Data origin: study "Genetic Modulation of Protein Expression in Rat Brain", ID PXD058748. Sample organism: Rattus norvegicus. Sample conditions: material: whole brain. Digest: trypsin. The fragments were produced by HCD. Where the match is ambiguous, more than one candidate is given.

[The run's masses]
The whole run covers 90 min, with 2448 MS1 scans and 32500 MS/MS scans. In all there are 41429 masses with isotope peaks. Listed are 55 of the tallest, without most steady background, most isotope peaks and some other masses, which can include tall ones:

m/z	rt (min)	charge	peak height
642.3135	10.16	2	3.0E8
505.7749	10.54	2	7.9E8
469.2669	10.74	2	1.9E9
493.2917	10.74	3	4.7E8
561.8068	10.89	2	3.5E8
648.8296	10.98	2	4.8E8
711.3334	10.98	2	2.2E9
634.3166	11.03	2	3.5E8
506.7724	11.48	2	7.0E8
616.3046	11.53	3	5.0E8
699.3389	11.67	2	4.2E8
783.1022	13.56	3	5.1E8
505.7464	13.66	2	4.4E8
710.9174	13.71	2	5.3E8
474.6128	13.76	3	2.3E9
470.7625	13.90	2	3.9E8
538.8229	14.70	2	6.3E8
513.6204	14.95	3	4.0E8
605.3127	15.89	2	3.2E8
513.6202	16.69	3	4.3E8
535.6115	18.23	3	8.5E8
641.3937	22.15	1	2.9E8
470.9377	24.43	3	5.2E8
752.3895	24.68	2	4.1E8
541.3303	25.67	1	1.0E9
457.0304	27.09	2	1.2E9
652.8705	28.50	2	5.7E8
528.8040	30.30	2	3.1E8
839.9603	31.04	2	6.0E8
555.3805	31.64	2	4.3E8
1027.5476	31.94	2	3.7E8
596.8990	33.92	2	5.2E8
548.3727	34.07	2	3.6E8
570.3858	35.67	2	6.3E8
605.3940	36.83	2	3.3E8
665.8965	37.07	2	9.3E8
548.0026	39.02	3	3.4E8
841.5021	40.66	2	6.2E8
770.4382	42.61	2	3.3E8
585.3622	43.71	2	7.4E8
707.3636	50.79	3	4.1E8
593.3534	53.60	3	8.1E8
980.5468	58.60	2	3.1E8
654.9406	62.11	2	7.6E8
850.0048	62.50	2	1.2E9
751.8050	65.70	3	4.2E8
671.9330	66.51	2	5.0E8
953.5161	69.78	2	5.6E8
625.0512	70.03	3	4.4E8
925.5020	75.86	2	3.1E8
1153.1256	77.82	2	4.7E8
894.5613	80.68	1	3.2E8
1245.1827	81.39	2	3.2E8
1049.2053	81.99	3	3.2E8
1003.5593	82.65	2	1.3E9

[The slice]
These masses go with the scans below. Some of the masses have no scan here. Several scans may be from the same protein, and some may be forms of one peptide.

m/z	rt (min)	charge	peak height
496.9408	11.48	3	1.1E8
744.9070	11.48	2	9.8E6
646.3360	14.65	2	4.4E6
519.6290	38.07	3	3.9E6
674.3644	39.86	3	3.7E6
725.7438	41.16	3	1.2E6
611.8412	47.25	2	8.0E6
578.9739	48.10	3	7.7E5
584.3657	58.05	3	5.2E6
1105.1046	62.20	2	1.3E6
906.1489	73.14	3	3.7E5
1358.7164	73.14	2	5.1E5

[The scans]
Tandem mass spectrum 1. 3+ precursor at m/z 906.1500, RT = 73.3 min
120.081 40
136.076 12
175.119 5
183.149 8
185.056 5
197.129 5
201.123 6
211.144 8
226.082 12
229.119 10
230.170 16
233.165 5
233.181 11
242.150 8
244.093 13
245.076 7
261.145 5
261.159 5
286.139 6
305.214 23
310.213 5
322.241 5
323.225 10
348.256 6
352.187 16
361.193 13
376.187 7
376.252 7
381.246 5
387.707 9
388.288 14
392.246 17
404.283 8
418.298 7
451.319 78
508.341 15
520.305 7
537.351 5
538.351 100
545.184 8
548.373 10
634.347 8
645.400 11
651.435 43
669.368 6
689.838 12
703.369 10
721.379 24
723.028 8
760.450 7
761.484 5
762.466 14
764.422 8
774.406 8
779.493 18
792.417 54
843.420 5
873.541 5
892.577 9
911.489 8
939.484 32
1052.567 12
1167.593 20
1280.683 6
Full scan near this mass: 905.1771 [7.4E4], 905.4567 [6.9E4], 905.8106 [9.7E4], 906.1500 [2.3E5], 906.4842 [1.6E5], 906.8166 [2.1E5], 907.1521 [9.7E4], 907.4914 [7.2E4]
Assignments:
| m/z | ion |
|---|---|
| 451.319 | y1 |
| 538.351 | y2 |
| 651.435 | y3 |
| 779.493 | y4 |
| 892.577 | y5 |
| 392.246 | b1 |
| 520.305 | b2 |
| 634.347 | b3 |
| 721.379 | b4 |
| 792.417 | b5 |
| 939.484 | b6 |
| 1052.567 | b7 |
| 1167.593 | b8 |
| 1280.683 | b9 |
| 761.484 | y4-18 |
| 762.466 | y4-17 |
| 381.246 | y4-18^2 |
| 703.369 | b4-18 |
| 774.406 | b5-18 |
| 764.422 | a5 |
| 911.489 | a6 |
| 201.123 | int LS |
| 226.082 | int EN-18 |
| 229.119 | int LD |
| 233.165 | int FL-28 |
| 242.150 | int IQ |
| 244.093 | int EN |
| 245.076 | int DE |
| 261.159 | int FL |
| 286.139 | int DLG |
| 376.187 | int FLD |
| 120.081 | immonium F |
| 305.214 | cleaved tag |
Hits:
1. (tmtpro)-SQNSAFLDLGDENEIQLSK(tmtpro): 99%
Source protein: Calcium dependent secretion activator 2 (Cadps2, A0A8I6GDI0)

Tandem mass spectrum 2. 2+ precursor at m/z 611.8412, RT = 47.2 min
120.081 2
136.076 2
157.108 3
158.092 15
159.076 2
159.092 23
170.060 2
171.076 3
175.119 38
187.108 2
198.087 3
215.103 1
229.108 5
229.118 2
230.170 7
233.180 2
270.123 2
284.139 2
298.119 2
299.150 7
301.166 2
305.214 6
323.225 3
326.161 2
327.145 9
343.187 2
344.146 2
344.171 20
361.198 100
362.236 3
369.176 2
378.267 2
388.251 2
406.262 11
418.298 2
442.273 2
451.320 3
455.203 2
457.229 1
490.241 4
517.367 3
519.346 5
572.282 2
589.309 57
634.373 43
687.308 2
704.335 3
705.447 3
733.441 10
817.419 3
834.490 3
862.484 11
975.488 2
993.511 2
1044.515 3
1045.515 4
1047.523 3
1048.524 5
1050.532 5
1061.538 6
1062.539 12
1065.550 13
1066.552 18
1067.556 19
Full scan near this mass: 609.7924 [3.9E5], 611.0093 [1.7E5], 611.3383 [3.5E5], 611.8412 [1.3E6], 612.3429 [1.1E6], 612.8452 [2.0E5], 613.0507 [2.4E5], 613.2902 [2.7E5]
Assignments:
| m/z | ion |
|---|---|
| 175.119 | y1 |
| 361.198 | y2 |
| 490.241 | y3 |
| 589.309 | y4 |
| 704.335 | y5 |
| 817.419 | y6 |
| 406.262 | b1 |
| 519.346 | b2 |
| 634.373 | b3 |
| 733.441 | b4 |
| 862.484 | b5 |
| 157.108 | y1-18 |
| 158.092 | y1-17 |
| 343.187 | y2-18 |
| 344.171 | y2-17 |
| 572.282 | y4-17 |
| 687.308 | y5-17 |
| 378.267 | a1 |
| 705.447 | a4 |
| 834.490 | a5 |
| 187.108 | int DV-28 |
| 215.103 | int DV |
| 229.118 | int LD |
| 344.146 | int DVE |
| 457.229 | int LDVE |
| 159.092 | immonium W |
| 305.214 | cleaved tag |
Hits:
1. (tmtpro)-TLDVEWR: 99%
Source protein: Plexin-B1 (Plxnb1, D3ZDX5)

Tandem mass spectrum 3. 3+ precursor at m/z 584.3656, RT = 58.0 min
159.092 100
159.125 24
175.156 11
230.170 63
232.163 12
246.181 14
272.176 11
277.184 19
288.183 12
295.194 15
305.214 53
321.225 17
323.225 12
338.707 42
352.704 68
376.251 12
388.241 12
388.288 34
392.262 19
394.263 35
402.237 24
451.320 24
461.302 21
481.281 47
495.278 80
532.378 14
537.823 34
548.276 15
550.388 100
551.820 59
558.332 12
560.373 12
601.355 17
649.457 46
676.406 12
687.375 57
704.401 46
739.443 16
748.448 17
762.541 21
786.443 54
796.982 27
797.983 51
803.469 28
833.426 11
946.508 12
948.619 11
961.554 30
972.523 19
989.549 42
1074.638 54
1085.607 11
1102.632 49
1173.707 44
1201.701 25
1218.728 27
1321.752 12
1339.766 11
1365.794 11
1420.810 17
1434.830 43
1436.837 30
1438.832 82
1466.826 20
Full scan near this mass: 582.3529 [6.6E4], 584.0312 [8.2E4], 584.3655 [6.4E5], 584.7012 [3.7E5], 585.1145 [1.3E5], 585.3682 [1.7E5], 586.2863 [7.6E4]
Assignments:
| m/z | ion |
|---|---|
| 550.388 | y2 |
| 649.457 | y3 |
| 762.541 | y4 |
| 948.619 | y5 |
| 288.183 | b2^2 |
| 704.401 | b3 |
| 352.704 | b3^2 |
| 803.469 | b4 |
| 402.237 | b4^2 |
| 989.549 | b5 |
| 495.278 | b5^2 |
| 1102.632 | b6 |
| 551.820 | b6^2 |
| 1201.701 | b7 |
| 601.355 | b7^2 |
| 532.378 | y2-18 |
| 558.332 | b2-17 |
| 687.375 | b3-17 |
| 786.443 | b4-17 |
| 972.523 | b5-17 |
| 1085.607 | b6-17 |
| 676.406 | a3 |
| 961.554 | a5 |
| 1074.638 | a6 |
| 1173.707 | a7 |
| 159.092 | immonium W |
| 305.214 | cleaved tag |
Hits:
1. (tmtpro)-RNEVWLVK(tmtpro)V: 99%
Source protein: Heme-binding protein 1 (Hebp1, A0A9K3Y6Z3)

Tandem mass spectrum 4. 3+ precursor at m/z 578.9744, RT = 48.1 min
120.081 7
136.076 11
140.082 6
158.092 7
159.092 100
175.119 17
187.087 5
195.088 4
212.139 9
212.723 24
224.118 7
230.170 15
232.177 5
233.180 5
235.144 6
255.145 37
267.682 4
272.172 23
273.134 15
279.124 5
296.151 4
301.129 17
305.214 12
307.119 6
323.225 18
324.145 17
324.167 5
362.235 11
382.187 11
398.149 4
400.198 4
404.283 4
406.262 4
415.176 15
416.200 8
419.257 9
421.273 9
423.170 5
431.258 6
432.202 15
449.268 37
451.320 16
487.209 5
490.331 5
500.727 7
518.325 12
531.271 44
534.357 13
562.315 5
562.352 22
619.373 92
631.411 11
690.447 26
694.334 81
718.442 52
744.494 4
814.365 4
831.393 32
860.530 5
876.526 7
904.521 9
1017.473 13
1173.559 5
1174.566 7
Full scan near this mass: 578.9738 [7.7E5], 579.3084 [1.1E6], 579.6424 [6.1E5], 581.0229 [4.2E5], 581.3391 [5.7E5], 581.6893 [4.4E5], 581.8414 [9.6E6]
Assignments:
| m/z | ion |
|---|---|
| 175.119 | y1 |
| 272.172 | y2 |
| 432.202 | y3 |
| 531.271 | y4 |
| 694.334 | y5 |
| 831.393 | y6 |
| 416.200 | y6^2 |
| 1017.473 | y7 |
| 1173.559 | y9 |
| 362.235 | b1 |
| 449.268 | b2 |
| 562.352 | b3 |
| 619.373 | b4 |
| 718.442 | b5 |
| 904.521 | b6 |
| 158.092 | y1-17 |
| 255.145 | y2-17 |
| 415.176 | y3-17 |
| 814.365 | y6-17 |
| 500.727 | y7-17^2 |
| 431.258 | b2-18 |
| 421.273 | a2 |
| 534.357 | a3 |
| 690.447 | a5 |
| 876.526 | a6 |
| 273.134 | int HY-28 |
| 296.151 | int WH-28 |
| 301.129 | int HY |
| 324.145 | int WH |
| 400.198 | int HYV |
| 423.170 | int YVC(cam) |
| 487.209 | int WHY |
| 136.076 | immonium Y |
| 159.092 | immonium W |
| 305.214 | cleaved tag |
| 1174.566 | y9 iso1 |
Hits:
1. (tmtpro)-GSIGVWHYVC(cam)PR: 99%
Source protein: Sodium-dependent neutral amino acid transporter SLC6A17 (Slc6a17, P31662)

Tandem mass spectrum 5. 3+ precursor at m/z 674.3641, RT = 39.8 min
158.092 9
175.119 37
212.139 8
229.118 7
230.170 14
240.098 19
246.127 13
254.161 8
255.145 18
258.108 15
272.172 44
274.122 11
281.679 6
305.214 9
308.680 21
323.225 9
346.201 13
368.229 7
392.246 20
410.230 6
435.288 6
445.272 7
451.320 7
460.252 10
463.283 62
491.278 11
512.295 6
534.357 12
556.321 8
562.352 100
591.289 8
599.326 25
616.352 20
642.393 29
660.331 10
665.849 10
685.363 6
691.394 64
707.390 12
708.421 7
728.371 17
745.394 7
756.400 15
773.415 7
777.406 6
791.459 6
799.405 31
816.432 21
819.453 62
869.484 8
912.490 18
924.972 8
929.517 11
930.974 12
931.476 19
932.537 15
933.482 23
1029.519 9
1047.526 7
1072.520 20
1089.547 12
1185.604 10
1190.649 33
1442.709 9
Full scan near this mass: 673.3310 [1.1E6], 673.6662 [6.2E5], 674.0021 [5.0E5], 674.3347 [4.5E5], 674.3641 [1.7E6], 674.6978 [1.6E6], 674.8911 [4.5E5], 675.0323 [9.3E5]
Assignments:
| m/z | ion |
|---|---|
| 175.119 | y1 |
| 272.172 | y2 |
| 616.352 | y5 |
| 308.680 | y5^2 |
| 745.394 | y6 |
| 816.432 | y7 |
| 929.517 | y8 |
| 1089.547 | y9 |
| 665.849 | y11^2 |
| 392.246 | b1 |
| 463.283 | b2 |
| 562.352 | b3 |
| 691.394 | b4 |
| 819.453 | b5 |
| 932.537 | b6 |
| 158.092 | y1-17 |
| 254.161 | y2-18 |
| 255.145 | y2-17 |
| 512.295 | y4-17 |
| 599.326 | y5-17 |
| 728.371 | y6-17 |
| 799.405 | y7-17 |
| 912.490 | y8-17 |
| 1072.520 | y9-17 |
| 1185.604 | y10-17 |
| 1442.709 | y12-17 |
| 445.272 | b2-18 |
| 435.288 | a2 |
| 534.357 | a3 |
| 791.459 | a5 |
| 229.118 | int VE |
| 240.098 | int EQ-18 |
| 246.127 | int LC(cam)-28 |
| 258.108 | int EQ |
| 274.122 | int LC(cam) |
| 305.214 | cleaved tag |
Hits:
1. (tmtpro)-SAVEQLC(cam)LAESTRPR: 99%
Source protein: Pleckstrin homology domain containing A5 (Plekha5, E9PTG5)

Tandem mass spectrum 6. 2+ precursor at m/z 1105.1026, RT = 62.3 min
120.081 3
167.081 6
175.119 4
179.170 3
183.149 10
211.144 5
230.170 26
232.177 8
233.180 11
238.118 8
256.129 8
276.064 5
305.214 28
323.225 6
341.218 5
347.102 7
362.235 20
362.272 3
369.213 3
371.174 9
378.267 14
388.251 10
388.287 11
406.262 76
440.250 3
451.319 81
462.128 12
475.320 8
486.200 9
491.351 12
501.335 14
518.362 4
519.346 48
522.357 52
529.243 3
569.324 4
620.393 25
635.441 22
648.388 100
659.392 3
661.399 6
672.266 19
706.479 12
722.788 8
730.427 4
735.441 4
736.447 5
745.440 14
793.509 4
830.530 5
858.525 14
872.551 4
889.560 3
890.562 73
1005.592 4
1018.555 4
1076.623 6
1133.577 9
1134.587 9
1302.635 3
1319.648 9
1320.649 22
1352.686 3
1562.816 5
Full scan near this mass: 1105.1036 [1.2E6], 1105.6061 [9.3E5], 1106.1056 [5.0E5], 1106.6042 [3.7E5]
Assignments:
| m/z | ion |
|---|---|
| 451.319 | y1 |
| 522.357 | y2 |
| 635.441 | y3 |
| 706.479 | y4 |
| 793.509 | y5 |
| 890.562 | y6 |
| 1005.592 | y7 |
| 1076.623 | y8 |
| 406.262 | b1 |
| 519.346 | b2 |
| 648.388 | b3 |
| 745.440 | b4 |
| 858.525 | b5 |
| 1018.555 | b6 |
| 1133.577 | b7 |
| 1319.648 | b9 |
| 872.551 | y6-18 |
| 501.335 | b2-18 |
| 378.267 | a1 |
| 491.351 | a2 |
| 620.393 | a3 |
| 830.530 | a5 |
| 183.149 | int PI-28 |
| 211.144 | int PI |
| 238.118 | int PSA-18 |
| 256.129 | int PSA |
| 276.064 | int C(cam)D |
| 347.102 | int C(cam)DA |
| 369.213 | int PSAL |
| 371.174 | int PIC(cam) |
| 440.250 | int PSALA |
| 462.128 | int C(cam)DAD |
| 486.200 | int PIC(cam)D |
| 672.266 | int PIC(cam)DAD |
| 305.214 | cleaved tag |
| 1134.587 | b7 iso1 |
Hits:
1. (tmtpro)-TLEPIC(cam)DADPSALAK(tmtpro): 99%
Source protein: RNA binding motif protein 26 (Rbm26, D3ZRC3)

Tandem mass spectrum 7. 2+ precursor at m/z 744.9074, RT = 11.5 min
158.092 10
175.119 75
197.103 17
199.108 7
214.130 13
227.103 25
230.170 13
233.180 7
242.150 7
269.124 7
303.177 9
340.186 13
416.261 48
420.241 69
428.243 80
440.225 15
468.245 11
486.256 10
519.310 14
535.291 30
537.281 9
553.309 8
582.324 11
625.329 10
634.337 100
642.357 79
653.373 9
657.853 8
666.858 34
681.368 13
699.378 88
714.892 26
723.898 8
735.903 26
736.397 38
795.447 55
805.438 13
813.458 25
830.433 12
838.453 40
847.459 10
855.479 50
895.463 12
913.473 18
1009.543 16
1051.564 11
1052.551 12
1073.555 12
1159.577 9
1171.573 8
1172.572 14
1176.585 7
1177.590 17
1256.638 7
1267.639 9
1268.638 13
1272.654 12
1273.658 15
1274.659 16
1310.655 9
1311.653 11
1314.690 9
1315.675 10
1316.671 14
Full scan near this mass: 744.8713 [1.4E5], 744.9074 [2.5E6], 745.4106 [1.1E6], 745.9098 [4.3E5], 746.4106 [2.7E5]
Assignments:
| m/z | ion |
|---|---|
| 175.119 | y1 |
| 303.177 | y2 |
| 416.261 | y3 |
| 642.357 | y5 |
| 855.479 | y7 |
| 428.243 | y7^2 |
| 535.291 | y9^2 |
| 420.241 | b1 |
| 519.310 | b2 |
| 634.337 | b3 |
| 847.459 | b5 |
| 1073.555 | b7 |
| 537.281 | b7^2 |
| 1314.690 | b9 |
| 657.853 | b9^2 |
| 158.092 | y1-17 |
| 625.329 | y5-17 |
| 838.453 | y7-17 |
| 1051.564 | y9-18 |
| 1052.551 | y9-17 |
| 830.433 | b5-17 |
| 735.903 | p-18^2 |
| 736.397 | p-17^2 |
| 199.108 | int PE-28 |
| 214.130 | int GR |
| 227.103 | int PE |
| 242.150 | int IQ |
| 340.186 | int PEI |
| 440.225 | int GRPE |
| 468.245 | int PEIQ |
Hits:
1. (tmtpro)-DVDGRPEIQR: 99%
Source protein: CKLF-like MARVEL transmembrane domain containing 4 (Cmtm4, A0ABK0L8K2)

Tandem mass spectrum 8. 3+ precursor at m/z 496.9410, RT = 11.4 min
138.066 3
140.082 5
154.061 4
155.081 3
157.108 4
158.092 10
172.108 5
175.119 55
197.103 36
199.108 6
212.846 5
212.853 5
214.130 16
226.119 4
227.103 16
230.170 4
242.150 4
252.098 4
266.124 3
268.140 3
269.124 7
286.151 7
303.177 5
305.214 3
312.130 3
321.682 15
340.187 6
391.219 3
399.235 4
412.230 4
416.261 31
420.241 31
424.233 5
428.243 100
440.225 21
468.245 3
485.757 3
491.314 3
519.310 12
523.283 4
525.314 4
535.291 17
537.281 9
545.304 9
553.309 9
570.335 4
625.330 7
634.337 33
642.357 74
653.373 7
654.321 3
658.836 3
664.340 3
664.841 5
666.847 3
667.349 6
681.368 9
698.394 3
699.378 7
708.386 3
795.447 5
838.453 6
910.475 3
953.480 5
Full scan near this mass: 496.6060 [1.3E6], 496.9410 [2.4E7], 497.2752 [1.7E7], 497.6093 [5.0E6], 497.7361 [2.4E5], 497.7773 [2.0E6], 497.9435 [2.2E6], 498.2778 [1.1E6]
Same neutral mass as scan 7, at another charge and at about the same time. Recurring here: that scan's b3, b7^2, y1, y2, y3, y5, y7^2 and y9^2.
Assignments:
| m/z | ion |
|---|---|
| 175.119 | y1 |
| 303.177 | y2 |
| 416.261 | y3 |
| 545.304 | y4 |
| 642.357 | y5 |
| 321.682 | y5^2 |
| 428.243 | y7^2 |
| 485.757 | y8^2 |
| 535.291 | y9^2 |
| 420.241 | b1 |
| 519.310 | b2 |
| 634.337 | b3 |
| 424.233 | b5^2 |
| 537.281 | b7^2 |
| 157.108 | y1-18 |
| 158.092 | y1-17 |
| 286.151 | y2-17 |
| 399.235 | y3-17 |
| 625.330 | y5-17 |
| 391.219 | y6-17^2 |
| 838.453 | y7-17 |
| 953.480 | y8-17 |
| 491.314 | a2 |
| 199.108 | int PE-28 |
| 214.130 | int GR |
| 227.103 | int PE |
| 242.150 | int IQ |
| 340.187 | int PEI |
| 440.225 | int GRPE |
| 468.245 | int PEIQ |
| 305.214 | cleaved tag |
Hits:
1. (tmtpro)-DVDGRPEIQR: 99%
Source protein: CKLF-like MARVEL transmembrane domain containing 4 (Cmtm4, A0ABK0L8K2)

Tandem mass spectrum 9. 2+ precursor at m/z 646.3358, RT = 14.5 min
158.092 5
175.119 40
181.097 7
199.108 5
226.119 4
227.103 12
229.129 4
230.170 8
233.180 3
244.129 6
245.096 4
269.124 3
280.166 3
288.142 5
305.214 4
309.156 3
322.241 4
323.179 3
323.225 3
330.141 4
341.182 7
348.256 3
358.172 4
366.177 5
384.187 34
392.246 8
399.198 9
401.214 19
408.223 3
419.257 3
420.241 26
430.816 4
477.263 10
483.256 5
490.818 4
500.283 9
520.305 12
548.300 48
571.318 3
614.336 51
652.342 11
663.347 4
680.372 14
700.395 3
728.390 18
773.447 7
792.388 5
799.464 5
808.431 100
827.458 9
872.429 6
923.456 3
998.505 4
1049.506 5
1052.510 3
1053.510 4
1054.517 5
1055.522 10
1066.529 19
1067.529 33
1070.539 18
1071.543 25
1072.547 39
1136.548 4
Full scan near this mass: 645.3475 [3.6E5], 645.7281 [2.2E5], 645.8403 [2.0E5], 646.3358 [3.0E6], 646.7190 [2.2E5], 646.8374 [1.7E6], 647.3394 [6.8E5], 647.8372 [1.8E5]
Assignments:
| m/z | ion |
|---|---|
| 175.119 | y1 |
| 401.214 | y3 |
| 500.283 | y4 |
| 872.429 | y8 |
| 420.241 | b1 |
| 477.263 | b2 |
| 548.300 | b3 |
| 792.388 | b5 |
| 158.092 | y1-17 |
| 384.187 | y3-17 |
| 483.256 | y4-17 |
| 680.372 | y6-64 |
| 399.198 | y7-18^2 |
| 808.431 | y8-64 |
| 728.390 | b5-64 |
| 827.458 | b6-64 |
| 392.246 | a1 |
| 520.305 | a3 |
| 614.336 | p-64^2 |
| 226.119 | int GAP |
| 305.214 | cleaved tag |
Hits:
1. (tmtpro)-DGAPM(ox)VPER: 99%
Source protein: Microtubule-associated protein 6 (Map6, Q63560)

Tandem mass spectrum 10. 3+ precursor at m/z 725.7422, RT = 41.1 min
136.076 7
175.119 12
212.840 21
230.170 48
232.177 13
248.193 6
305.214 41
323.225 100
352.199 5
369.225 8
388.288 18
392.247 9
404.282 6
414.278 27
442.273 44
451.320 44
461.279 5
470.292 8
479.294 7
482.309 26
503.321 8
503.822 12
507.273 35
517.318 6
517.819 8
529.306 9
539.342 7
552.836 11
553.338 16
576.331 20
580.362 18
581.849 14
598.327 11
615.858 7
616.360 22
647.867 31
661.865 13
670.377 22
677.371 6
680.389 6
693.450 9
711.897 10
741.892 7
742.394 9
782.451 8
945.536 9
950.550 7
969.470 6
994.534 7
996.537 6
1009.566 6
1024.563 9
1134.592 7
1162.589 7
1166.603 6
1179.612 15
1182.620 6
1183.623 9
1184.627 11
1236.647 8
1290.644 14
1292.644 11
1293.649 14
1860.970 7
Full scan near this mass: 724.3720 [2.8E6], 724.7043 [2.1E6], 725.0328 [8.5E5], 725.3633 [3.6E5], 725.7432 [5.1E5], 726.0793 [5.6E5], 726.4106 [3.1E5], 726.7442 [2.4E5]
Assignments:
| m/z | ion |
|---|---|
| 451.320 | y1 |
| 580.362 | y2 |
| 693.450 | y3 |
| 1024.563 | y6 |
| 1236.647 | y8 |
| 392.247 | b1 |
| 507.273 | b2 |
| 470.292 | b3^2 |
| 576.331 | b5^2 |
| 677.371 | b7^2 |
| 741.892 | b8^2 |
| 305.214 | cleaved tag |
| 742.394 | b8^2 iso1 |
Hits:
1. (tmtpro)-SDK(tmtpro)PDMAEIEK(tmtpro): 99%
Source protein: Thymosin beta-4 (Tmsb4x, P62329)

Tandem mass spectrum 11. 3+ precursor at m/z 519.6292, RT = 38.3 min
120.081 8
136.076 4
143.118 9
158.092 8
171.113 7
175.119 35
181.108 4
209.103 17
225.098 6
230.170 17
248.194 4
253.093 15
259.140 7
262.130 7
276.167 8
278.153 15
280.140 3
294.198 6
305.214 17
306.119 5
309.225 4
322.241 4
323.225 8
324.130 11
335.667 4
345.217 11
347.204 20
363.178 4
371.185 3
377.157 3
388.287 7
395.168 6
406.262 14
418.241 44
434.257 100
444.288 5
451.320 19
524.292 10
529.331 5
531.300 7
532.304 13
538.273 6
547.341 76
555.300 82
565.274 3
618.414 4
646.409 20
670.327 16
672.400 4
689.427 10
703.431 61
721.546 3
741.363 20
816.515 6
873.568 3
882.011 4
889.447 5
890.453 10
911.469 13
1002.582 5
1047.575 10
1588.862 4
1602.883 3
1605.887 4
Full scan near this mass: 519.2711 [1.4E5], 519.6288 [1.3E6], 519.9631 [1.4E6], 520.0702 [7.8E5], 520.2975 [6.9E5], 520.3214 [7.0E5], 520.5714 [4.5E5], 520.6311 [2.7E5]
Assignments:
| m/z | ion |
|---|---|
| 175.119 | y1 |
| 276.167 | y2 |
| 347.204 | y3 |
| 418.241 | y4 |
| 555.300 | y5 |
| 278.153 | y5^2 |
| 670.327 | y6 |
| 335.667 | y6^2 |
| 741.363 | y7 |
| 371.185 | y7^2 |
| 911.469 | y9 |
| 434.257 | b1 |
| 547.341 | b2 |
| 646.409 | b3 |
| 703.431 | b4 |
| 816.515 | b5 |
| 1002.582 | b7 |
| 158.092 | y1-17 |
| 259.140 | y2-17 |
| 538.273 | y5-17 |
| 529.331 | b2-18 |
| 406.262 | a1 |
| 618.414 | a3 |
| 143.118 | int GL-28 |
| 171.113 | int GL |
| 181.108 | int HA-28 |
| 209.103 | int HA |
| 225.098 | int DH-28 |
| 253.093 | int DH |
| 280.140 | int HAA |
| 324.130 | int ADH |
| 395.168 | int ADHA |
| 305.214 | cleaved tag |
Hits:
1. (tmtpro)-ELVGLADHAATR: 99%
Source protein: Transmembrane protein 151A (Tmem151a, M0RAG0)

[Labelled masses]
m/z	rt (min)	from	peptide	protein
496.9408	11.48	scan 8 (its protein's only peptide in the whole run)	(tmtpro)-DVDGRPEIQR	Cmtm4 (rests on one peptide)
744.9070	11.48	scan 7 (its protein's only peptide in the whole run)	(tmtpro)-DVDGRPEIQR	Cmtm4 (rests on one peptide)
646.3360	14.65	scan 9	(tmtpro)-DGAPM(ox)VPER	Map6
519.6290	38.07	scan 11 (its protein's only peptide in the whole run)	(tmtpro)-ELVGLADHAATR	Tmem151a (rests on one peptide)
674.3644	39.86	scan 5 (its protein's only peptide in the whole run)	(tmtpro)-SAVEQLC(cam)LAESTRPR	Plekha5 (rests on one peptide)
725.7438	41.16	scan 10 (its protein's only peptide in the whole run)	(tmtpro)-SDK(tmtpro)PDMAEIEK(tmtpro)	Tmsb4x (rests on one peptide)
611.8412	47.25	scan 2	(tmtpro)-TLDVEWR	Plxnb1
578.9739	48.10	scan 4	(tmtpro)-GSIGVWHYVC(cam)PR	Slc6a17
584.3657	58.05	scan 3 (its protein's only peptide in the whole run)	(tmtpro)-RNEVWLVK(tmtpro)V	Hebp1 (rests on one peptide)
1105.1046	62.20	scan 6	(tmtpro)-TLEPIC(cam)DADPSALAK(tmtpro)	Rbm26
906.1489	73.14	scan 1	(tmtpro)-SQNSAFLDLGDENEIQLSK(tmtpro)	Cadps2
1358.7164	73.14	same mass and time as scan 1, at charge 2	(tmtpro)-SQNSAFLDLGDENEIQLSK(tmtpro)	Cadps2